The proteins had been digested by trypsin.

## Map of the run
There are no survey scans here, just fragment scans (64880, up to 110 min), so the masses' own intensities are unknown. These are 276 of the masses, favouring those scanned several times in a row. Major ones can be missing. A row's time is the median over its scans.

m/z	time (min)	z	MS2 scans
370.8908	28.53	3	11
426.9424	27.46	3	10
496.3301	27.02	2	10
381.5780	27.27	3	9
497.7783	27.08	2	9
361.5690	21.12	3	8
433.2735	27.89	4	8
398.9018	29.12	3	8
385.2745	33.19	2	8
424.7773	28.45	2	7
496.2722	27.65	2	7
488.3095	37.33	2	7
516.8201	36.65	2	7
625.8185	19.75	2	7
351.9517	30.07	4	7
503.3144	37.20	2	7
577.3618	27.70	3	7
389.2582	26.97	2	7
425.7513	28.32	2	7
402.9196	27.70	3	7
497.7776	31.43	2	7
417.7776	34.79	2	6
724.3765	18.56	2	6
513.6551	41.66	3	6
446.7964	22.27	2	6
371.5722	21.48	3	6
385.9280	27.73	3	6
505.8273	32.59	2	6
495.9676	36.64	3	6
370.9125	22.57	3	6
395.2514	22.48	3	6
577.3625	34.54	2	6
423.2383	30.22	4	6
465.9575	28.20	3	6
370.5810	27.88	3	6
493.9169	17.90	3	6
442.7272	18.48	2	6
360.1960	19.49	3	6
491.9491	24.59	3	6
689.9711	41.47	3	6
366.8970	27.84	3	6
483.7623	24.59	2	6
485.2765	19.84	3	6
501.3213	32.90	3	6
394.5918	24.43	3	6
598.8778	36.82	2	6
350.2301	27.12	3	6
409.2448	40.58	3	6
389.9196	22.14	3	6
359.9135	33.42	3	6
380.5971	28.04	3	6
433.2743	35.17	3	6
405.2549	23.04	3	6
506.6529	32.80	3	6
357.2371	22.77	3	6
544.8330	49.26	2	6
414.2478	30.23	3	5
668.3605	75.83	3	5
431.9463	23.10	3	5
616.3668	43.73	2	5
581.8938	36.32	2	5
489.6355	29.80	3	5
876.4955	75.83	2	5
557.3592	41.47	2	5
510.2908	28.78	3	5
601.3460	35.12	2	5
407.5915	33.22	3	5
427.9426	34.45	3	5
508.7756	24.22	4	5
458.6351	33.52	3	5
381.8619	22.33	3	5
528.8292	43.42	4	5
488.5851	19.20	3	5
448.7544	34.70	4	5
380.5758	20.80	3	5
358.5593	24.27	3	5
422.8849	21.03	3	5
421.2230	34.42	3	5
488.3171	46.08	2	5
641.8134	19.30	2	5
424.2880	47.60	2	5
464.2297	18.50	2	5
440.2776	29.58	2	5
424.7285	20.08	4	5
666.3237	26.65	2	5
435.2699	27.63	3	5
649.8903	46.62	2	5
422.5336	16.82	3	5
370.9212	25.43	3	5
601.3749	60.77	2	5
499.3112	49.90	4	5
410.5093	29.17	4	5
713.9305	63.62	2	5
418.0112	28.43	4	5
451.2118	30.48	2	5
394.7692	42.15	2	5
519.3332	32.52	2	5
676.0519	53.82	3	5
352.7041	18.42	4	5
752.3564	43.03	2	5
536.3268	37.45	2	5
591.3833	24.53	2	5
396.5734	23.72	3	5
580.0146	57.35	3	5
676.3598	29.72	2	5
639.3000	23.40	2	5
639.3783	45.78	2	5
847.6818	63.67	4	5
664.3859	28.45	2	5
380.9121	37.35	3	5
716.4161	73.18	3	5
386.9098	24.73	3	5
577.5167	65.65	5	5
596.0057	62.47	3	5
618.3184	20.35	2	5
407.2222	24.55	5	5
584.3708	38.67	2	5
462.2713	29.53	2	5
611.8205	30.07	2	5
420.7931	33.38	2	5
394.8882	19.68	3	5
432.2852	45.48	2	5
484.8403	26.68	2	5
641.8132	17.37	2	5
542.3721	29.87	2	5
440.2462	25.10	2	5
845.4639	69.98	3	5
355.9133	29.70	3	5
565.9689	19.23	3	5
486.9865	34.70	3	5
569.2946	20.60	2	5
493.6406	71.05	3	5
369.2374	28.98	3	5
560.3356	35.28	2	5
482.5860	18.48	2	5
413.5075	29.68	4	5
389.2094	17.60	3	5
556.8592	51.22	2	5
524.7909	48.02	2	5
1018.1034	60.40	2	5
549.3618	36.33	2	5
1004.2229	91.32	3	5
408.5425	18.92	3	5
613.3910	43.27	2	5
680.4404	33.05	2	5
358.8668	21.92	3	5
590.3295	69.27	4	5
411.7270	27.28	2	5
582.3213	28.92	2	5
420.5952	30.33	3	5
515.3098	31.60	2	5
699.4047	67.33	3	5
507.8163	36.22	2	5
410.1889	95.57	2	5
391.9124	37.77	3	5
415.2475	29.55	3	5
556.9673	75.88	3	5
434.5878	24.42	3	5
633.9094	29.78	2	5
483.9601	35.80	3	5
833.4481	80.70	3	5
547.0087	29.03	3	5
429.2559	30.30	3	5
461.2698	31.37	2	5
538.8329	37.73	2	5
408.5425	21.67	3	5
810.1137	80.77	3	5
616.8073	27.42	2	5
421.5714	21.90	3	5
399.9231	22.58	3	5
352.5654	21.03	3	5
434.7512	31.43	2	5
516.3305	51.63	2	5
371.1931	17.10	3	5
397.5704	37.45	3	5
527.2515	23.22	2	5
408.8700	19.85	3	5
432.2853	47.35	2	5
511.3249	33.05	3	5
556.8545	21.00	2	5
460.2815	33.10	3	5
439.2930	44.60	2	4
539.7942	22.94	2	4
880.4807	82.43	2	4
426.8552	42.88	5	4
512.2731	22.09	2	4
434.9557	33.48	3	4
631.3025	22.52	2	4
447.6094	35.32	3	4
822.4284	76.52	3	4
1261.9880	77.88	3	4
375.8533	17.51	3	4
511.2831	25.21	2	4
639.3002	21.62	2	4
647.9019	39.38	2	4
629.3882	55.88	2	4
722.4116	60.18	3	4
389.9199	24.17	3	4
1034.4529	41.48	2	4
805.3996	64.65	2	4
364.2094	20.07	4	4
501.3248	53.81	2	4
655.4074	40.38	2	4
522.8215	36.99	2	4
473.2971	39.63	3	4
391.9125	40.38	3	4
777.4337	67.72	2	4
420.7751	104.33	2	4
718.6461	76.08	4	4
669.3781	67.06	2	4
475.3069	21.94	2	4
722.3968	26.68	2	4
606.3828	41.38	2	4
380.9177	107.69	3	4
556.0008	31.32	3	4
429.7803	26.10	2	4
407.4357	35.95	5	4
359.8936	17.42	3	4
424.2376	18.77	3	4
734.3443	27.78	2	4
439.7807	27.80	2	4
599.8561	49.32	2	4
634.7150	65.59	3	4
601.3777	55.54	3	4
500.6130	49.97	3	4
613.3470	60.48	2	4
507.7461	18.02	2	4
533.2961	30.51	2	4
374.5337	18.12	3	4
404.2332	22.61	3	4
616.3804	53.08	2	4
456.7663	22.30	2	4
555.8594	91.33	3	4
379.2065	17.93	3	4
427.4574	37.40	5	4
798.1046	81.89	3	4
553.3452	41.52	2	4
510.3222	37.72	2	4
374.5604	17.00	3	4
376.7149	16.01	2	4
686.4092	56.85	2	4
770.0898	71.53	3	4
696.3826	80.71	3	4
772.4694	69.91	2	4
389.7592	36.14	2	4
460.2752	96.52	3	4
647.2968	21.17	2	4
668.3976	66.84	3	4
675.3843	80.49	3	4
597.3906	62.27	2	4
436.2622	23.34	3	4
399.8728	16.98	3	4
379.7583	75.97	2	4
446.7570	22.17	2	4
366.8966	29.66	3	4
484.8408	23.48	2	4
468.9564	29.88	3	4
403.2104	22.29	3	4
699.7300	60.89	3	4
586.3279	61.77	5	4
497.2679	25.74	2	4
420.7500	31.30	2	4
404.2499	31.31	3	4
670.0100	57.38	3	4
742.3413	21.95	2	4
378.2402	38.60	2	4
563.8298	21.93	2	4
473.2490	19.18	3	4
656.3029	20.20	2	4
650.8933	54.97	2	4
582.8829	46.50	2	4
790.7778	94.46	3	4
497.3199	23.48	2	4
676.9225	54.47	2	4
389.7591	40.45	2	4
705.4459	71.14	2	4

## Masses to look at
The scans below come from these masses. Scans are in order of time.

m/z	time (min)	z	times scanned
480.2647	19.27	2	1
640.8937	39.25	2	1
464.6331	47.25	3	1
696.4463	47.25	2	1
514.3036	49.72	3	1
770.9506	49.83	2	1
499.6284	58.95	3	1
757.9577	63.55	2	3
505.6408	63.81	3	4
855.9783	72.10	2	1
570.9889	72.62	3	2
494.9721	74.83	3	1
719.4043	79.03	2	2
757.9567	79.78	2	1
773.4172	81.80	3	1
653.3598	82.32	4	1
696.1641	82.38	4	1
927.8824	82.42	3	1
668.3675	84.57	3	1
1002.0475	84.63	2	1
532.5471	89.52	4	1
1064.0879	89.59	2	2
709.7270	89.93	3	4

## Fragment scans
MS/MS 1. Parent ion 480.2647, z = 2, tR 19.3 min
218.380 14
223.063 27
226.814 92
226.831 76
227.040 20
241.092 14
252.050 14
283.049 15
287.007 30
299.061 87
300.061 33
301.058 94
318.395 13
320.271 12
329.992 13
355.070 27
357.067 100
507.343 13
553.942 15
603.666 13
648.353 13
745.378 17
Annotation: no ion series assigned
Rank 1: no reliable match

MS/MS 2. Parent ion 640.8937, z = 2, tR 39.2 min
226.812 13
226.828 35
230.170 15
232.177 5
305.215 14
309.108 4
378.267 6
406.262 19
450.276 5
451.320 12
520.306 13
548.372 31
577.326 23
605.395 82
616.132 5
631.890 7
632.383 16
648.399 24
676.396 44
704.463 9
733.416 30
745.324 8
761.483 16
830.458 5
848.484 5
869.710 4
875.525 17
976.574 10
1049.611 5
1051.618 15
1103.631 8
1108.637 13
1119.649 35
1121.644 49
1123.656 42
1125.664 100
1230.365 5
Annotation: y3 at 605.40, b4 at 676.40, y2 at 548.37, b5 at 733.42, a4 at 648.40, b3 at 577.33, b1 at 406.26, y6 at 875.53, y5 at 761.48, precursor-NH3²⁺ at 632.38, cleaved tag at 305.22, b2 at 520.31, y1 at 451.32, y4 at 704.46, precursor-H2O²⁺ at 631.89, a1 at 378.27
Rank 1: [TMTpro]-TNGVGPK[TMTpro] (99%)

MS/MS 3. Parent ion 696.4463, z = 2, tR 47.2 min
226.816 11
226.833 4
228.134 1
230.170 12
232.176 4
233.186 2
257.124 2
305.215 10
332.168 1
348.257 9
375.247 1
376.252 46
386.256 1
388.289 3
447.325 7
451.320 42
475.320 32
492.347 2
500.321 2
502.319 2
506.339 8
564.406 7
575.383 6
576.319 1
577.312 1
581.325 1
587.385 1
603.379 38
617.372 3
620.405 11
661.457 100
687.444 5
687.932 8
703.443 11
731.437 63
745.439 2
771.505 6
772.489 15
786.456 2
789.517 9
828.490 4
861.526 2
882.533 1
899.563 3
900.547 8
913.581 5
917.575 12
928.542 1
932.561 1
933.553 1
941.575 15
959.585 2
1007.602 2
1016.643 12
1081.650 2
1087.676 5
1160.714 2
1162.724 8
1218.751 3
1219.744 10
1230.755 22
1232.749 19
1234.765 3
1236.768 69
Annotation: y3 at 661.46, b4 at 731.44, b1 at 376.25, y1 at 451.32, b3 at 603.38, b2 at 475.32, b6 at 941.58, y4-NH3 at 772.49, y6 at 1016.64, y5 at 917.58, a4 at 703.44, cleaved tag at 305.22, a1 at 348.26, y4 at 789.52, y5-NH3 at 900.55, precursor-NH3²⁺ at 687.93, a2 at 447.33, y2 at 564.41, a3 at 575.38, y4-H2O at 771.51, precursor-H2O²⁺ at 687.44, a6 at 913.58, b5 at 828.49, QQ internal at 257.12, VQ internal at 228.13
Rank 1: [TMTpro]-AVQQPIK[TMTpro] (99%)

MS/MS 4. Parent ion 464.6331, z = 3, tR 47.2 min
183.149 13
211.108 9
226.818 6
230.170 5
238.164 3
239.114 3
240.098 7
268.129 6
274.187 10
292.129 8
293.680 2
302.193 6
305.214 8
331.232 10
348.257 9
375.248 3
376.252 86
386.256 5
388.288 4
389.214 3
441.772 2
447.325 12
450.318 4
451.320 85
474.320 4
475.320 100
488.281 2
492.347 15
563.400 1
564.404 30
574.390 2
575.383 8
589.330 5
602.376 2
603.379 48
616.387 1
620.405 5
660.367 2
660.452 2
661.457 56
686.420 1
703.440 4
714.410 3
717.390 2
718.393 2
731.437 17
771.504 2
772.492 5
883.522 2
Same neutral mass as scan 3, at another charge and at about the same time. The peaks in common include that scan's b1, b2, b3, b4, y1, y2 and y3.
Annotation: b2 at 475.32, b1 at 376.25, y1 at 451.32, y3 at 661.46, b3 at 603.38, y2 at 564.40, b4 at 731.44, a2 at 447.33, y3²⁺ at 331.23, a1 at 348.26, a3 at 575.38, cleaved tag at 305.21, y4-NH3 at 772.49, a4 at 703.44, b4-NH3 at 714.41, y4-H2O at 771.50
Rank 1: [TMTpro]-AVQQPIK[TMTpro] (99%)

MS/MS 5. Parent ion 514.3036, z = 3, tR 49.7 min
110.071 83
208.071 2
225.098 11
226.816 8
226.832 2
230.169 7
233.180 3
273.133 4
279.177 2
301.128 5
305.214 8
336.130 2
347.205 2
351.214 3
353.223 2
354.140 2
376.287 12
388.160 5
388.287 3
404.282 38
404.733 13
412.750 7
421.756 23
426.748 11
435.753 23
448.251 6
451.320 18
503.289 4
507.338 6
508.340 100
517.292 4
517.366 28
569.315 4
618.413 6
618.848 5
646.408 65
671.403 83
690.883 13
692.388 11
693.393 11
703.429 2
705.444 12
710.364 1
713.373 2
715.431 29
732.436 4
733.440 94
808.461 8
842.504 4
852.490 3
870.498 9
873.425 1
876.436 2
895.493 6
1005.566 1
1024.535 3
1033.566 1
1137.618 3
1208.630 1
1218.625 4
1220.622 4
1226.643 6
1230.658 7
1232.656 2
Annotation: y2 at 508.34, b4 at 733.44, y3 at 671.40, H immonium at 110.07, b3 at 646.41, b1 at 404.28, b4-H2O at 715.43, b2 at 517.37, b5²⁺ at 435.75, y1 at 451.32, y4²⁺ at 404.73, a4 at 705.44, a1 at 376.29, SH internal at 225.10, b5-H2O²⁺ at 426.75, b5 at 870.50, y4 at 808.46, cleaved tag at 305.21, a3 at 618.41, y5²⁺ at 448.25, y5 at 895.49, HY internal at 301.13, SHY internal at 388.16, HY-CO internal at 273.13, a5 at 842.50, y7²⁺ at 569.32, y7 at 1137.62, y6 at 1024.54, b5-H2O at 852.49, ESH-H2O internal at 336.13, ESH internal at 354.14, b6 at 1033.57, a6 at 1005.57
Rank 1: [TMTpro]-VLESHYGK[TMTpro] (99%)

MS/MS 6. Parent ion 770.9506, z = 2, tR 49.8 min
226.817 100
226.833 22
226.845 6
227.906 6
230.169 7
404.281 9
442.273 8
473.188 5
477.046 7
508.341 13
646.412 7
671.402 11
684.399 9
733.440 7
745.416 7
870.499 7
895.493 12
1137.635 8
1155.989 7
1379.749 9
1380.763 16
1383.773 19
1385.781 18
Same neutral mass as scan 5, in a different charge state and at about the same time. The peaks in common include that scan's b1, b3, b4, b5, y2, y3, y5 and y7.
Annotation: y2 at 508.34, y5 at 895.49, y3 at 671.40, b1 at 404.28, y7 at 1137.64, b3 at 646.41, b5 at 870.50, b4 at 733.44
Rank 1: [TMTpro]-VLESHYGK[TMTpro] (99%)

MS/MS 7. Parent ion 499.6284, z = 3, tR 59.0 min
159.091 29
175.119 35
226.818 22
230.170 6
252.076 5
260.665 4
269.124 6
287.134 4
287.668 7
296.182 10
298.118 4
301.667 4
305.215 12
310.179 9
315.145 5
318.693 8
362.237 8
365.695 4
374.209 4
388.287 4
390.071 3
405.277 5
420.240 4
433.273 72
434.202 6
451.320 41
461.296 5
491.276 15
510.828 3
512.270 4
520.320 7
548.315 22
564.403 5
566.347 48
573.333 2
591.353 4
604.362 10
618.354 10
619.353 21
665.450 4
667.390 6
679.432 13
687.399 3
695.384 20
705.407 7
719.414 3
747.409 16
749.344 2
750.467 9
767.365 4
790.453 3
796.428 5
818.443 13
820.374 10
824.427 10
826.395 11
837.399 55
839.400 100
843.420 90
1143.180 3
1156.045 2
Annotation: b1 at 433.27, y2 at 566.35, y1 at 451.32, W immonium at 159.09, b2 at 619.35, b3 at 747.41, y3 at 679.43, b4 at 818.44, cleaved tag at 305.22, y4 at 750.47, a1 at 405.28, a2 at 591.35, a3 at 719.41, a4 at 790.45
Rank 1: [TMTpro]-QWQAIDK[TMTpro] (99%)

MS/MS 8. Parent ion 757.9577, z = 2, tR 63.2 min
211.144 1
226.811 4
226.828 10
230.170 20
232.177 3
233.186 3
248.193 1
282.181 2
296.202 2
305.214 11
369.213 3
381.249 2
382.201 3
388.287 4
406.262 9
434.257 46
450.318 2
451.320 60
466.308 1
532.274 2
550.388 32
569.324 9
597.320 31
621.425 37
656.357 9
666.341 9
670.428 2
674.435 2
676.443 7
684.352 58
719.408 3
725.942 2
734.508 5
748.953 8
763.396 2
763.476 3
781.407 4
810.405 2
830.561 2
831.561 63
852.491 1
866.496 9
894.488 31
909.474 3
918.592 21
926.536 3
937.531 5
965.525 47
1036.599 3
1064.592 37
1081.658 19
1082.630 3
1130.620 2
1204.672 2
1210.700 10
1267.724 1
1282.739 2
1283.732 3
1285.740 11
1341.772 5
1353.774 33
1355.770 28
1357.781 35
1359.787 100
Annotation: y5 at 831.56, y1 at 451.32, b3 at 684.35, b6 at 965.53, b1 at 434.26, b7 at 1064.59, y3 at 621.43, y2 at 550.39, b5 at 894.49, b2 at 597.32, y6 at 918.59, y7 at 1081.66, cleaved tag at 305.21, a3 at 656.36, a1 at 406.26, a2 at 569.32, b3-H2O at 666.34, a5 at 866.50, precursor-H2O²⁺ at 748.95, a6 at 937.53, y4 at 734.51, b4 at 781.41, a7 at 1036.60, SPLA internal at 369.21, b4-H2O at 763.40, PLA internal at 282.18, PLAV internal at 381.25, PL internal at 211.14
Rank 1: [TMTpro]-EYSPLAVK[TMTpro] (99%)

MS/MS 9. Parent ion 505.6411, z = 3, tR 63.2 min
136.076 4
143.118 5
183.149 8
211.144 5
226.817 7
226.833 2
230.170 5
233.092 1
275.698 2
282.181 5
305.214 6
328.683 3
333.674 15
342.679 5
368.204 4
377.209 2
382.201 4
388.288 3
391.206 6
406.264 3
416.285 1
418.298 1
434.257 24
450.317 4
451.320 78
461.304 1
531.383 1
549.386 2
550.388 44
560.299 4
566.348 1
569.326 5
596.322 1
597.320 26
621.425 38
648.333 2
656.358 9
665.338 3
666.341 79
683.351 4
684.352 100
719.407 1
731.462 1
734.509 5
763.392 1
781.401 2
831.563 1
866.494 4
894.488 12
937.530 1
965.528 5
The same neutral mass as scan 8, at another charge and at about the same time. Recurring here: that scan's b4, b5, b6, y1, y2, y3, y4 and y5.
Annotation: b3 at 684.35, b3-H2O at 666.34, y1 at 451.32, y2 at 550.39, y3 at 621.43, b2 at 597.32, b1 at 434.26, b5 at 894.49, a3 at 656.36, PL-CO internal at 183.15, cleaved tag at 305.21, PL internal at 211.14, y4 at 734.51, b6 at 965.53, PLA internal at 282.18, a2 at 569.33, a5 at 866.49, Y immonium at 136.08, a1 at 406.26, b4 at 781.40, y2²⁺ at 275.70, a6 at 937.53, y5²⁺ at 416.29, b4-H2O at 763.39, y5 at 831.56
Rank 1: [TMTpro]-EYSPLAVK[TMTpro] (99%)

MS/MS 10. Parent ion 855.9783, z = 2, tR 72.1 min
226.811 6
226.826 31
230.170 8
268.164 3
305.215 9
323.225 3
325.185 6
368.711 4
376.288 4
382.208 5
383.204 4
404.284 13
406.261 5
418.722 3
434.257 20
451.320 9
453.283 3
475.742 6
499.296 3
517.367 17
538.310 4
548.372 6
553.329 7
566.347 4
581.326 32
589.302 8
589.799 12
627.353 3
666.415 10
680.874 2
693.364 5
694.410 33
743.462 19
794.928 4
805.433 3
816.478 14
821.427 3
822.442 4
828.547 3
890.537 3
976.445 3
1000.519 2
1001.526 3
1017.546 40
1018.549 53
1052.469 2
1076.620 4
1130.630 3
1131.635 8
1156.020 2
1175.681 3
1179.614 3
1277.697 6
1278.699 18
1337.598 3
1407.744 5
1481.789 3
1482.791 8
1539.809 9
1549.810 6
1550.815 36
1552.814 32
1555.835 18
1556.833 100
Annotation: y10 at 1017.55, b3 at 694.41, b2 at 581.33, b1 at 434.26, a3 at 666.42, cleaved tag at 305.22, a2 at 553.33, y12 at 1277.70, PVQ internal at 325.19, y7 at 693.36, a1 at 406.26, PVQG internal at 382.21, y11 at 1130.63, y8 at 821.43, b5 at 890.54, y10-NH3 at 1000.52
Rank 1: [TMTpro]-EFIPVQGVYAAGR (90%)

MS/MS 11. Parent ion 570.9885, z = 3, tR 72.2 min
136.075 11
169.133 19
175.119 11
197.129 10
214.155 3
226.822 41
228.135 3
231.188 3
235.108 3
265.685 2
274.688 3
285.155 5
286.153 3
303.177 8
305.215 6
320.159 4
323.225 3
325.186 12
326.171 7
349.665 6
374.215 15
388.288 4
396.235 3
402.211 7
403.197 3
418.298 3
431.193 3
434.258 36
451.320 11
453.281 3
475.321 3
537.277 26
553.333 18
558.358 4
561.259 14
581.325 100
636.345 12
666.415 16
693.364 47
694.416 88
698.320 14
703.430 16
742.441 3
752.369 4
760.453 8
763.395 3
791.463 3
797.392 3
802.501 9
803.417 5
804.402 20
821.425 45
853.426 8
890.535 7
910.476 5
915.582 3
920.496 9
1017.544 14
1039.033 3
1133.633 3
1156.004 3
Same neutral mass as scan 10, in a different charge state and at about the same time. Shared peaks include scan 10's b1, b2, b3, b5, y7, y8 and y10.
Annotation: b2 at 581.33, b3 at 694.42, y7 at 693.36, y8 at 821.43, b1 at 434.26, y5 at 537.28, y8-NH3 at 804.40, PV-CO internal at 169.13, a2 at 553.33, a3 at 666.42, y4 at 374.22, y10 at 1017.54, y6 at 636.35, PVQ internal at 325.19, y1 at 175.12, Y immonium at 136.08, PV internal at 197.13, y9 at 920.50, y3 at 303.18, b5 at 890.54, cleaved tag at 305.22, VQG internal at 285.16, GVY internal at 320.16, YA internal at 235.11, VQ internal at 228.14, b4 at 791.46, y3-NH3 at 286.15
Rank 1: [TMTpro]-EFIPVQGVYAAGR (99%)

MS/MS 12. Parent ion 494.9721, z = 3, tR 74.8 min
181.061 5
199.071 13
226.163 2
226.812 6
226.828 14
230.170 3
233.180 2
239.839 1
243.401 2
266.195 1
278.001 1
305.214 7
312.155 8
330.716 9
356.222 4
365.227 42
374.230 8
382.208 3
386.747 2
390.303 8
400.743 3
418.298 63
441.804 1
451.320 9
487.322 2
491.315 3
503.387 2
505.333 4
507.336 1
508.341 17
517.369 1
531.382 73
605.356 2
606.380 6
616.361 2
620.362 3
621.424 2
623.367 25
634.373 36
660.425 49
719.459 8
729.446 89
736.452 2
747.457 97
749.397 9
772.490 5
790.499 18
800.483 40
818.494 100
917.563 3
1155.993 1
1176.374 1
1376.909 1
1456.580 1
Annotation: b4 at 747.46, b4-H2O at 729.45, b2 at 531.38, b1 at 418.30, y3 at 623.37, y1 at 451.32, a4 at 719.46, a1 at 390.30, cleaved tag at 305.21, b6 at 917.56, y3-H2O at 605.36, y4 at 736.45, a2 at 503.39, y1²⁺ at 226.16
Rank 1: [TMTpro]-IISELGDK[TMTpro] (55%) or [TMTpro]-IIESLGDK[TMTpro] (30%)

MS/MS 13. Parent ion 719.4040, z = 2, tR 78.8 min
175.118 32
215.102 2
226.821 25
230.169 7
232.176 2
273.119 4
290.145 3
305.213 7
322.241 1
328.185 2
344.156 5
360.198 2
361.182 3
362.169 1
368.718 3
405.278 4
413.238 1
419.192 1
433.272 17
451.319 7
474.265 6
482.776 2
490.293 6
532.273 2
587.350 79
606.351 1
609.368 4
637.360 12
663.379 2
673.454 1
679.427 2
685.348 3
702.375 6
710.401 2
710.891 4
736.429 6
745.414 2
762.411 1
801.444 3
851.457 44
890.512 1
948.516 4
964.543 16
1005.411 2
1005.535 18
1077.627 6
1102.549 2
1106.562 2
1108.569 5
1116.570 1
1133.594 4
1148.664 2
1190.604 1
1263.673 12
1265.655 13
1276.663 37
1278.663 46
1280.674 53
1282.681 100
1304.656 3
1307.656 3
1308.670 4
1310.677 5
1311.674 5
Annotation: y5 at 587.35, b5 at 851.46, y1 at 175.12, y9 at 1005.54, b1 at 433.27, b6 at 964.54, b3 at 637.36, cleaved tag at 305.21, b2 at 490.29, y6 at 702.38, b4 at 736.43, b7 at 1077.63, y4 at 474.27, y3-NH3 at 344.16, y2-NH3 at 273.12, a3 at 609.37, precursor-NH3²⁺ at 710.89, y8 at 948.52, a1 at 405.28, y7 at 801.44, y3 at 361.18, y2 at 290.15, y6-NH3 at 685.35, VD internal at 215.10, precursor-H2O²⁺ at 710.40, VDL internal at 328.19, b8 at 1148.66, GFVD internal at 419.19, FVD internal at 362.17, DLLA internal at 413.24
Rank 1: [TMTpro]-QGFVDLLADR (99%)

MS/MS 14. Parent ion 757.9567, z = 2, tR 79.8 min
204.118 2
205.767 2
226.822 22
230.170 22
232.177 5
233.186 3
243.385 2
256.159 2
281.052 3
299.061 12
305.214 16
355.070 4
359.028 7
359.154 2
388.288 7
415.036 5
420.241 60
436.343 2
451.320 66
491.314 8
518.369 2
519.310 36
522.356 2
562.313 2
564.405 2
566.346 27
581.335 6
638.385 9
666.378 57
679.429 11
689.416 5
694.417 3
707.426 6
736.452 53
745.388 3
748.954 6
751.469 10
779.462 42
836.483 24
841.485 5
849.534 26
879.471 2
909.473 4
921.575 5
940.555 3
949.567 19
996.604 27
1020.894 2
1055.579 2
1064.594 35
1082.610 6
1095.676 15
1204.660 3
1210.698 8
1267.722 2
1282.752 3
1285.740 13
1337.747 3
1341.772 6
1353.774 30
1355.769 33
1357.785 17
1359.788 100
Annotation: y1 at 451.32, b1 at 420.24, b3 at 666.38, y4 at 736.45, b4 at 779.46, b2 at 519.31, b7 at 1064.59, y2 at 566.35, y6 at 996.60, y5 at 849.53, b5 at 836.48, b6 at 949.57, cleaved tag at 305.21, y7 at 1095.68, y3 at 679.43, a4 at 751.47, a3 at 638.39, a2 at 491.31, precursor-H2O²⁺ at 748.95, a6 at 921.58
Rank 1: [TMTpro]-DVFLGLDK[TMTpro] (99%)

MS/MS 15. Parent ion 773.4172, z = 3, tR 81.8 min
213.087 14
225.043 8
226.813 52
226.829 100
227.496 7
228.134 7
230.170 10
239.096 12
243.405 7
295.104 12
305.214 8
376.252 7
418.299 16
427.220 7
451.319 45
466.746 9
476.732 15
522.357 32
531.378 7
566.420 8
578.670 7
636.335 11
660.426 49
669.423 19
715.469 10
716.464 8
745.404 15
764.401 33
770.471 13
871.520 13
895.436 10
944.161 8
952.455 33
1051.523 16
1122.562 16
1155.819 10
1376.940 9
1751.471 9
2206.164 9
Annotation: y1 at 451.32, b6 at 952.46, y2 at 522.36, y3 at 669.42, b7 at 1051.52, b8 at 1122.56, y4 at 770.47, y5 at 871.52, b3 at 636.34, b5 at 895.44, cleaved tag at 305.21, GVA internal at 228.13, PDLT internal at 427.22, b1 at 376.25
Rank 1: [TMTpro]-AMEQMGVAPDLTTFAK[TMTpro] (99%)

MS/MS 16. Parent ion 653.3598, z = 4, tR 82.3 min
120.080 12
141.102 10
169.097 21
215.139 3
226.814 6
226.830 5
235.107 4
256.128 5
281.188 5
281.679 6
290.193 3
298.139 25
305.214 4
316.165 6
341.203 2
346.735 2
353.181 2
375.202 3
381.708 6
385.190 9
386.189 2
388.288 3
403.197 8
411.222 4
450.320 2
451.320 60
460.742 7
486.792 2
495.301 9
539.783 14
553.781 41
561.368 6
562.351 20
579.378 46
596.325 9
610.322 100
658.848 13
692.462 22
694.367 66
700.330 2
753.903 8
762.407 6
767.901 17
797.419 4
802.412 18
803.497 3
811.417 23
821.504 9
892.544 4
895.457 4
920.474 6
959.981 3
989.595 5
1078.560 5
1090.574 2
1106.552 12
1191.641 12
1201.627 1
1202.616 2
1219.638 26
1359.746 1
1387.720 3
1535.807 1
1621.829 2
Annotation: b8²⁺ at 610.32, b10²⁺ at 694.37, y1 at 451.32, y2 at 579.38, b7²⁺ at 553.78, b8 at 1219.64, PAE internal at 298.14, b12²⁺ at 811.42, y3 at 692.46, PA internal at 169.10, y2-NH3 at 562.35, b12-H2O²⁺ at 802.41, b11²⁺ at 767.90, b9²⁺ at 658.85, a8 at 1191.64, b7 at 1106.55, F immonium at 120.08, PA-CO internal at 141.10, y6²⁺ at 495.30, y4 at 821.50, PAFS internal at 403.20, b6²⁺ at 460.74, y2-H2O at 561.37, b4²⁺ at 381.71, y2-NH3²⁺ at 281.68, b4 at 762.41, b6 at 920.47, PAF internal at 316.17, a7 at 1078.56, SPA internal at 256.13, y6 at 989.60, PAEL internal at 411.22, y5 at 892.54, b14²⁺ at 895.46, cleaved tag at 305.21, FS internal at 235.11, b15²⁺ at 959.98, y2²⁺ at 290.19, b10 at 1387.72, y4-H2O at 803.50, b12 at 1621.83, b8-NH3 at 1202.62, y6-NH3²⁺ at 486.79, y3²⁺ at 346.74, b8-H2O at 1201.63
Rank 1: [TMTpro]-RGEDASWLPAFSPAELQK[TMTpro] (99%)

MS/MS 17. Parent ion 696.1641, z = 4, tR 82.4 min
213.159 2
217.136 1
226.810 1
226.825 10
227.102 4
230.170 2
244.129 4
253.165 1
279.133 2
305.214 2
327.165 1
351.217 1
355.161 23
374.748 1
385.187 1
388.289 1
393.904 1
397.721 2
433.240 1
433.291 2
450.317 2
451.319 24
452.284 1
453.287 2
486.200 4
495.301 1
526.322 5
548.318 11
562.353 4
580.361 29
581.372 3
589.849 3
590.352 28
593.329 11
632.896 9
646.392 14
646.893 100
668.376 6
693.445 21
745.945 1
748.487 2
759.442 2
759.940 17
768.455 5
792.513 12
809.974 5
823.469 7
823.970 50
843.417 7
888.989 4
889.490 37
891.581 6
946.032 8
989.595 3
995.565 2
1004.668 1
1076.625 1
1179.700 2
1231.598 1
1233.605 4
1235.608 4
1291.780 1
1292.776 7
Annotation: b6²⁺ at 646.89, b9²⁺ at 823.97, b10²⁺ at 889.49, y2 at 580.36, b5²⁺ at 590.35, y1 at 451.32, PEQ internal at 355.16, y3 at 693.45, b8²⁺ at 759.94, y4 at 792.51, b11²⁺ at 946.03, b6 at 1292.78, y5 at 891.58, b4²⁺ at 526.32, PE internal at 227.10, PEQM internal at 486.20, y2-H2O at 562.35, b5 at 1179.70, cleaved tag at 305.21, b12²⁺ at 995.57, b2²⁺ at 433.29, IV internal at 213.16, b3-NH3²⁺ at 453.29, y6 at 1004.67
Rank 1: [TMTpro]-K[TMTpro]QGEQIPEQMIVVLEK[TMTpro] (99%)

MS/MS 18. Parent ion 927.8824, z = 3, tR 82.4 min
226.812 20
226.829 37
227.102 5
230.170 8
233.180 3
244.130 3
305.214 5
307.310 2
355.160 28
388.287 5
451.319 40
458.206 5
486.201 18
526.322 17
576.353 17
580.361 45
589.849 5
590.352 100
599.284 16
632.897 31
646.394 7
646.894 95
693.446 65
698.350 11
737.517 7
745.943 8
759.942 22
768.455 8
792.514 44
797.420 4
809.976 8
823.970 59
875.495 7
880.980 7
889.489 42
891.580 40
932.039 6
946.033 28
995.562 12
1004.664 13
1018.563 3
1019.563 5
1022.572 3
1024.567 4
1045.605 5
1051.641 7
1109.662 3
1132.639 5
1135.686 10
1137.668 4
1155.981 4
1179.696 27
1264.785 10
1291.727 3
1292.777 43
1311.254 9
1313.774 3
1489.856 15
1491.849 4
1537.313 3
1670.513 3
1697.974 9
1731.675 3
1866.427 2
The same neutral mass as scan 17, at another charge and at about the same time. Recurring here: that scan's b11²⁺, b12²⁺, y1, y2, y3, y4, y5 and y6.
Annotation: b5²⁺ at 590.35, b6²⁺ at 646.89, y3 at 693.45, b9²⁺ at 823.97, y2 at 580.36, y4 at 792.51, b6 at 1292.78, b10²⁺ at 889.49, y1 at 451.32, y5 at 891.58, b11²⁺ at 946.03, PEQ internal at 355.16, b5 at 1179.70, b8²⁺ at 759.94, PEQM internal at 486.20, b4²⁺ at 526.32, PEQMI internal at 599.28, y10 at 1489.86, y6 at 1004.66, b12²⁺ at 995.56, PEQMIV internal at 698.35, a6 at 1264.79, b1 at 737.52, b10-NH3²⁺ at 880.98, b4 at 1051.64, cleaved tag at 305.21, PE internal at 227.10
Rank 1: [TMTpro]-K[TMTpro]QGEQIPEQMIVVLEK[TMTpro] (99%)

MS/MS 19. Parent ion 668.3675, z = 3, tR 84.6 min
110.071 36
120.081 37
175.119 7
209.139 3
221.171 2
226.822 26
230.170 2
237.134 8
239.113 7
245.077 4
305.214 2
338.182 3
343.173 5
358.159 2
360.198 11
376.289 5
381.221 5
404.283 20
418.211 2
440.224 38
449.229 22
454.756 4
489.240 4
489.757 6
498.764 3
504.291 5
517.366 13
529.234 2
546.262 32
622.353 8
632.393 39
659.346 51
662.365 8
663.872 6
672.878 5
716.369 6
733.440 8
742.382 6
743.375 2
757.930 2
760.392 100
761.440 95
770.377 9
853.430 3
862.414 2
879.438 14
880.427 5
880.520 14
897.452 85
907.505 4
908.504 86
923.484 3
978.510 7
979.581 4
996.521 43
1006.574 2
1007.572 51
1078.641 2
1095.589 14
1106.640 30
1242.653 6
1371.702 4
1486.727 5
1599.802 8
Annotation: y7 at 760.39, b4 at 761.44, b5 at 908.50, y8 at 897.45, b6 at 1007.57, y6 at 659.35, y9 at 996.52, b3 at 632.39, y8-H2O²⁺ at 440.22, F immonium at 120.08, H immonium at 110.07, y5 at 546.26, b7 at 1106.64, y8²⁺ at 449.23, b1 at 404.28, y10 at 1095.59, y8-H2O at 879.44, b2 at 517.37, y3 at 360.20, VH internal at 237.13, y14 at 1599.80, b8²⁺ at 622.35, precursor-H2O³⁺ at 662.37, a4 at 733.44, y1 at 175.12, HT internal at 239.11, y9-H2O at 978.51, y11 at 1242.65, y7-H2O at 742.38, b9-H2O²⁺ at 663.87, y9-H2O²⁺ at 489.76, y8-NH3 at 880.43, y3-NH3 at 343.17, a1 at 376.29, y13 at 1486.73, b9²⁺ at 672.88, a6 at 979.58, y12 at 1371.70, DE internal at 245.08, y4 at 489.24, VHT internal at 338.18, y9²⁺ at 498.76, VH-CO internal at 209.14, cleaved tag at 305.21, LDE internal at 358.16, a7 at 1078.64, b11²⁺ at 757.93, y5-NH3 at 529.23
Rank 1: [TMTpro]-VLDEFVVHTLGENAR (99%)

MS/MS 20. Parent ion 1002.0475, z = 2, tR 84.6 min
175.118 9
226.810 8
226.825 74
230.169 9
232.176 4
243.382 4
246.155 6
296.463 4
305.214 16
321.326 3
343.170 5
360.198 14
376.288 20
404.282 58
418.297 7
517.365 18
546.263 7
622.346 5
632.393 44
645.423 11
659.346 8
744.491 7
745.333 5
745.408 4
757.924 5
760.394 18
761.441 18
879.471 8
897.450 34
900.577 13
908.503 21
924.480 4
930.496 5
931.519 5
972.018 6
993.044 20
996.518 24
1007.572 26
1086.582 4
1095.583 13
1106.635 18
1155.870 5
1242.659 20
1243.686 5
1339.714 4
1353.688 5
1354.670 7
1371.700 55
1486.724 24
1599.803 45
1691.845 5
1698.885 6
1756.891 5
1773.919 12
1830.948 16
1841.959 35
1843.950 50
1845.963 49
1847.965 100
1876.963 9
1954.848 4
Same neutral mass as scan 19, at another charge and at about the same time. Recurring here: that scan's y7, y8, y9, y10, y11, y12, y13 and y14.
Annotation: b1 at 404.28, y12 at 1371.70, y14 at 1599.80, b3 at 632.39, y8 at 897.45, b6 at 1007.57, y13 at 1486.72, y9 at 996.52, b5 at 908.50, precursor-H2O²⁺ at 993.04, y11 at 1242.66, a1 at 376.29, b4 at 761.44, y7 at 760.39, b7 at 1106.64, b2 at 517.37, cleaved tag at 305.21, y3 at 360.20, y10 at 1095.58, y1 at 175.12, b13²⁺ at 879.47, y6 at 659.35, y12-NH3 at 1354.67, y5 at 546.26, y2 at 246.16, y12-H2O at 1353.69, b11²⁺ at 757.92, b8 at 1243.69, y3-NH3 at 343.17, b8²⁺ at 622.35
Rank 1: [TMTpro]-VLDEFVVHTLGENAR (99%)

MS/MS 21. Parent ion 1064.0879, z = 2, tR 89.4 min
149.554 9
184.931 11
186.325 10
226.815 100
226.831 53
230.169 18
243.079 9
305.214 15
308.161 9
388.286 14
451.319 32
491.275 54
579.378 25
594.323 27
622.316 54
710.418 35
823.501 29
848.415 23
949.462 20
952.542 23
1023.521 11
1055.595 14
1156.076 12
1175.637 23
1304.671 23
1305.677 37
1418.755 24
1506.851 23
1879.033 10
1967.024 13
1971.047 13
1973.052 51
Annotation: b2 at 491.28, b3 at 622.32, b9+i at 1305.68, y3 at 710.42, y1 at 451.32, y4 at 823.50, a3 at 594.32, y2 at 579.38, b9 at 1304.67, b5 at 848.42, y5 at 952.54, b8 at 1175.64, b6 at 949.46, cleaved tag at 305.21
Rank 1: [TMTpro]-GEMPETLLEIMQK[TMTpro] (99%)

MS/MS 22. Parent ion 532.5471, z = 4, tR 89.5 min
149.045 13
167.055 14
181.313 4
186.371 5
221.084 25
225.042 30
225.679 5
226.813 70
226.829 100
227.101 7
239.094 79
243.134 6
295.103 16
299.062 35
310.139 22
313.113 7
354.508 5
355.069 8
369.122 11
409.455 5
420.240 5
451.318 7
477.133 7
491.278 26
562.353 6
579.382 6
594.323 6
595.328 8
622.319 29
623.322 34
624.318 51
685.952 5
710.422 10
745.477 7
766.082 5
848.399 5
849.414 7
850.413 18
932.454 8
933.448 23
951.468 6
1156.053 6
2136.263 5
The same neutral mass as scan 21, in a different charge state and at about the same time. Recurring here: scan 21's b2, b3, b5, y1, y2 and y3.
Annotation: b3 at 622.32, b2 at 491.28, y3 at 710.42, y1 at 451.32, a3 at 594.32, y2 at 579.38, y2-NH3 at 562.35, b5 at 848.40
Rank 1: [TMTpro]-GEMPETLLEIMQK[TMTpro] (90%)

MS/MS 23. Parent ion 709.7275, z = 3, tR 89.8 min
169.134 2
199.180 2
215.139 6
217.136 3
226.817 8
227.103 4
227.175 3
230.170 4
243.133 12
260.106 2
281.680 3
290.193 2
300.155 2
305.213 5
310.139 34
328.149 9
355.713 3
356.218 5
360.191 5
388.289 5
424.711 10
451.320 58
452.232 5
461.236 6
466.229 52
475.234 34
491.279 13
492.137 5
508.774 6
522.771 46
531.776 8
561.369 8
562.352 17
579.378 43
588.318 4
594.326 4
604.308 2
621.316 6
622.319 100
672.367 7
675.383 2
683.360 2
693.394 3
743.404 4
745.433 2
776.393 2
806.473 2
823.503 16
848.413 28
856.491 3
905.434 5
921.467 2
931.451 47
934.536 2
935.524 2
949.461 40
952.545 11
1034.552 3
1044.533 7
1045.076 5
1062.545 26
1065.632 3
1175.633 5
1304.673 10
Same neutral mass as scan 21, in a different charge state and at about the same time. Shared peaks include scan 21's b5, b6, b8, b9, y1, y2, y4 and y5.
Annotation: b3 at 622.32, y1 at 451.32, b6-H2O at 931.45, y2 at 579.38, b6 at 949.46, PET-H2O internal at 310.14, b5 at 848.41, b7 at 1062.55, y2-NH3 at 562.35, y4 at 823.50, b2 at 491.28, LE internal at 243.13, y5 at 952.55, b9 at 1304.67, PET internal at 328.15, y2-H2O at 561.37, b7-H2O at 1044.53, TL internal at 215.14, b8 at 1175.63, LLE internal at 356.22, cleaved tag at 305.21, PE internal at 227.10, a3 at 594.33, y3²⁺ at 355.71, a7 at 1034.55, LL internal at 227.18, y6 at 1065.63, y2-NH3²⁺ at 281.68, y3-NH3 at 693.39, a6 at 921.47, y5-H2O at 934.54, PETLLE internal at 683.36, MQ internal at 260.11, y2²⁺ at 290.19, y4-NH3 at 806.47, y5-NH3 at 935.52, LL-CO internal at 199.18, b3-H2O at 604.31
Rank 1: [TMTpro]-GEMPETLLEIMQK[TMTpro] (99%)

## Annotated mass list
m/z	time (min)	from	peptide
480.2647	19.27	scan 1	no label
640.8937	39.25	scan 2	[TMTpro]-TNGVGPK[TMTpro]
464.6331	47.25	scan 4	[TMTpro]-AVQQPIK[TMTpro]
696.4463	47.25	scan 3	[TMTpro]-AVQQPIK[TMTpro]
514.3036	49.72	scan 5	[TMTpro]-VLESHYGK[TMTpro]
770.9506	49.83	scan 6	[TMTpro]-VLESHYGK[TMTpro]
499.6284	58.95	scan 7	[TMTpro]-QWQAIDK[TMTpro]
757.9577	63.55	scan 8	[TMTpro]-EYSPLAVK[TMTpro]
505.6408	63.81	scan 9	[TMTpro]-EYSPLAVK[TMTpro]
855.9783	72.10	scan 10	[TMTpro]-EFIPVQGVYAAGR
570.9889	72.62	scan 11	[TMTpro]-EFIPVQGVYAAGR
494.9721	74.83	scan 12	[TMTpro]-IISELGDK[TMTpro] (uncertain)
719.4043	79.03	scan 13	[TMTpro]-QGFVDLLADR
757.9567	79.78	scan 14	[TMTpro]-DVFLGLDK[TMTpro]
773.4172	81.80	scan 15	[TMTpro]-AMEQMGVAPDLTTFAK[TMTpro]
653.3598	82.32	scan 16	[TMTpro]-RGEDASWLPAFSPAELQK[TMTpro]
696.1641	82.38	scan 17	[TMTpro]-K[TMTpro]QGEQIPEQMIVVLEK[TMTpro]
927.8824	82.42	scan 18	[TMTpro]-K[TMTpro]QGEQIPEQMIVVLEK[TMTpro]
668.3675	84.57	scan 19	[TMTpro]-VLDEFVVHTLGENAR
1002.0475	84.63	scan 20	[TMTpro]-VLDEFVVHTLGENAR
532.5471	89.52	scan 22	[TMTpro]-GEMPETLLEIMQK[TMTpro]
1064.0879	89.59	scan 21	[TMTpro]-GEMPETLLEIMQK[TMTpro]
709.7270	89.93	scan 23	[TMTpro]-GEMPETLLEIMQK[TMTpro]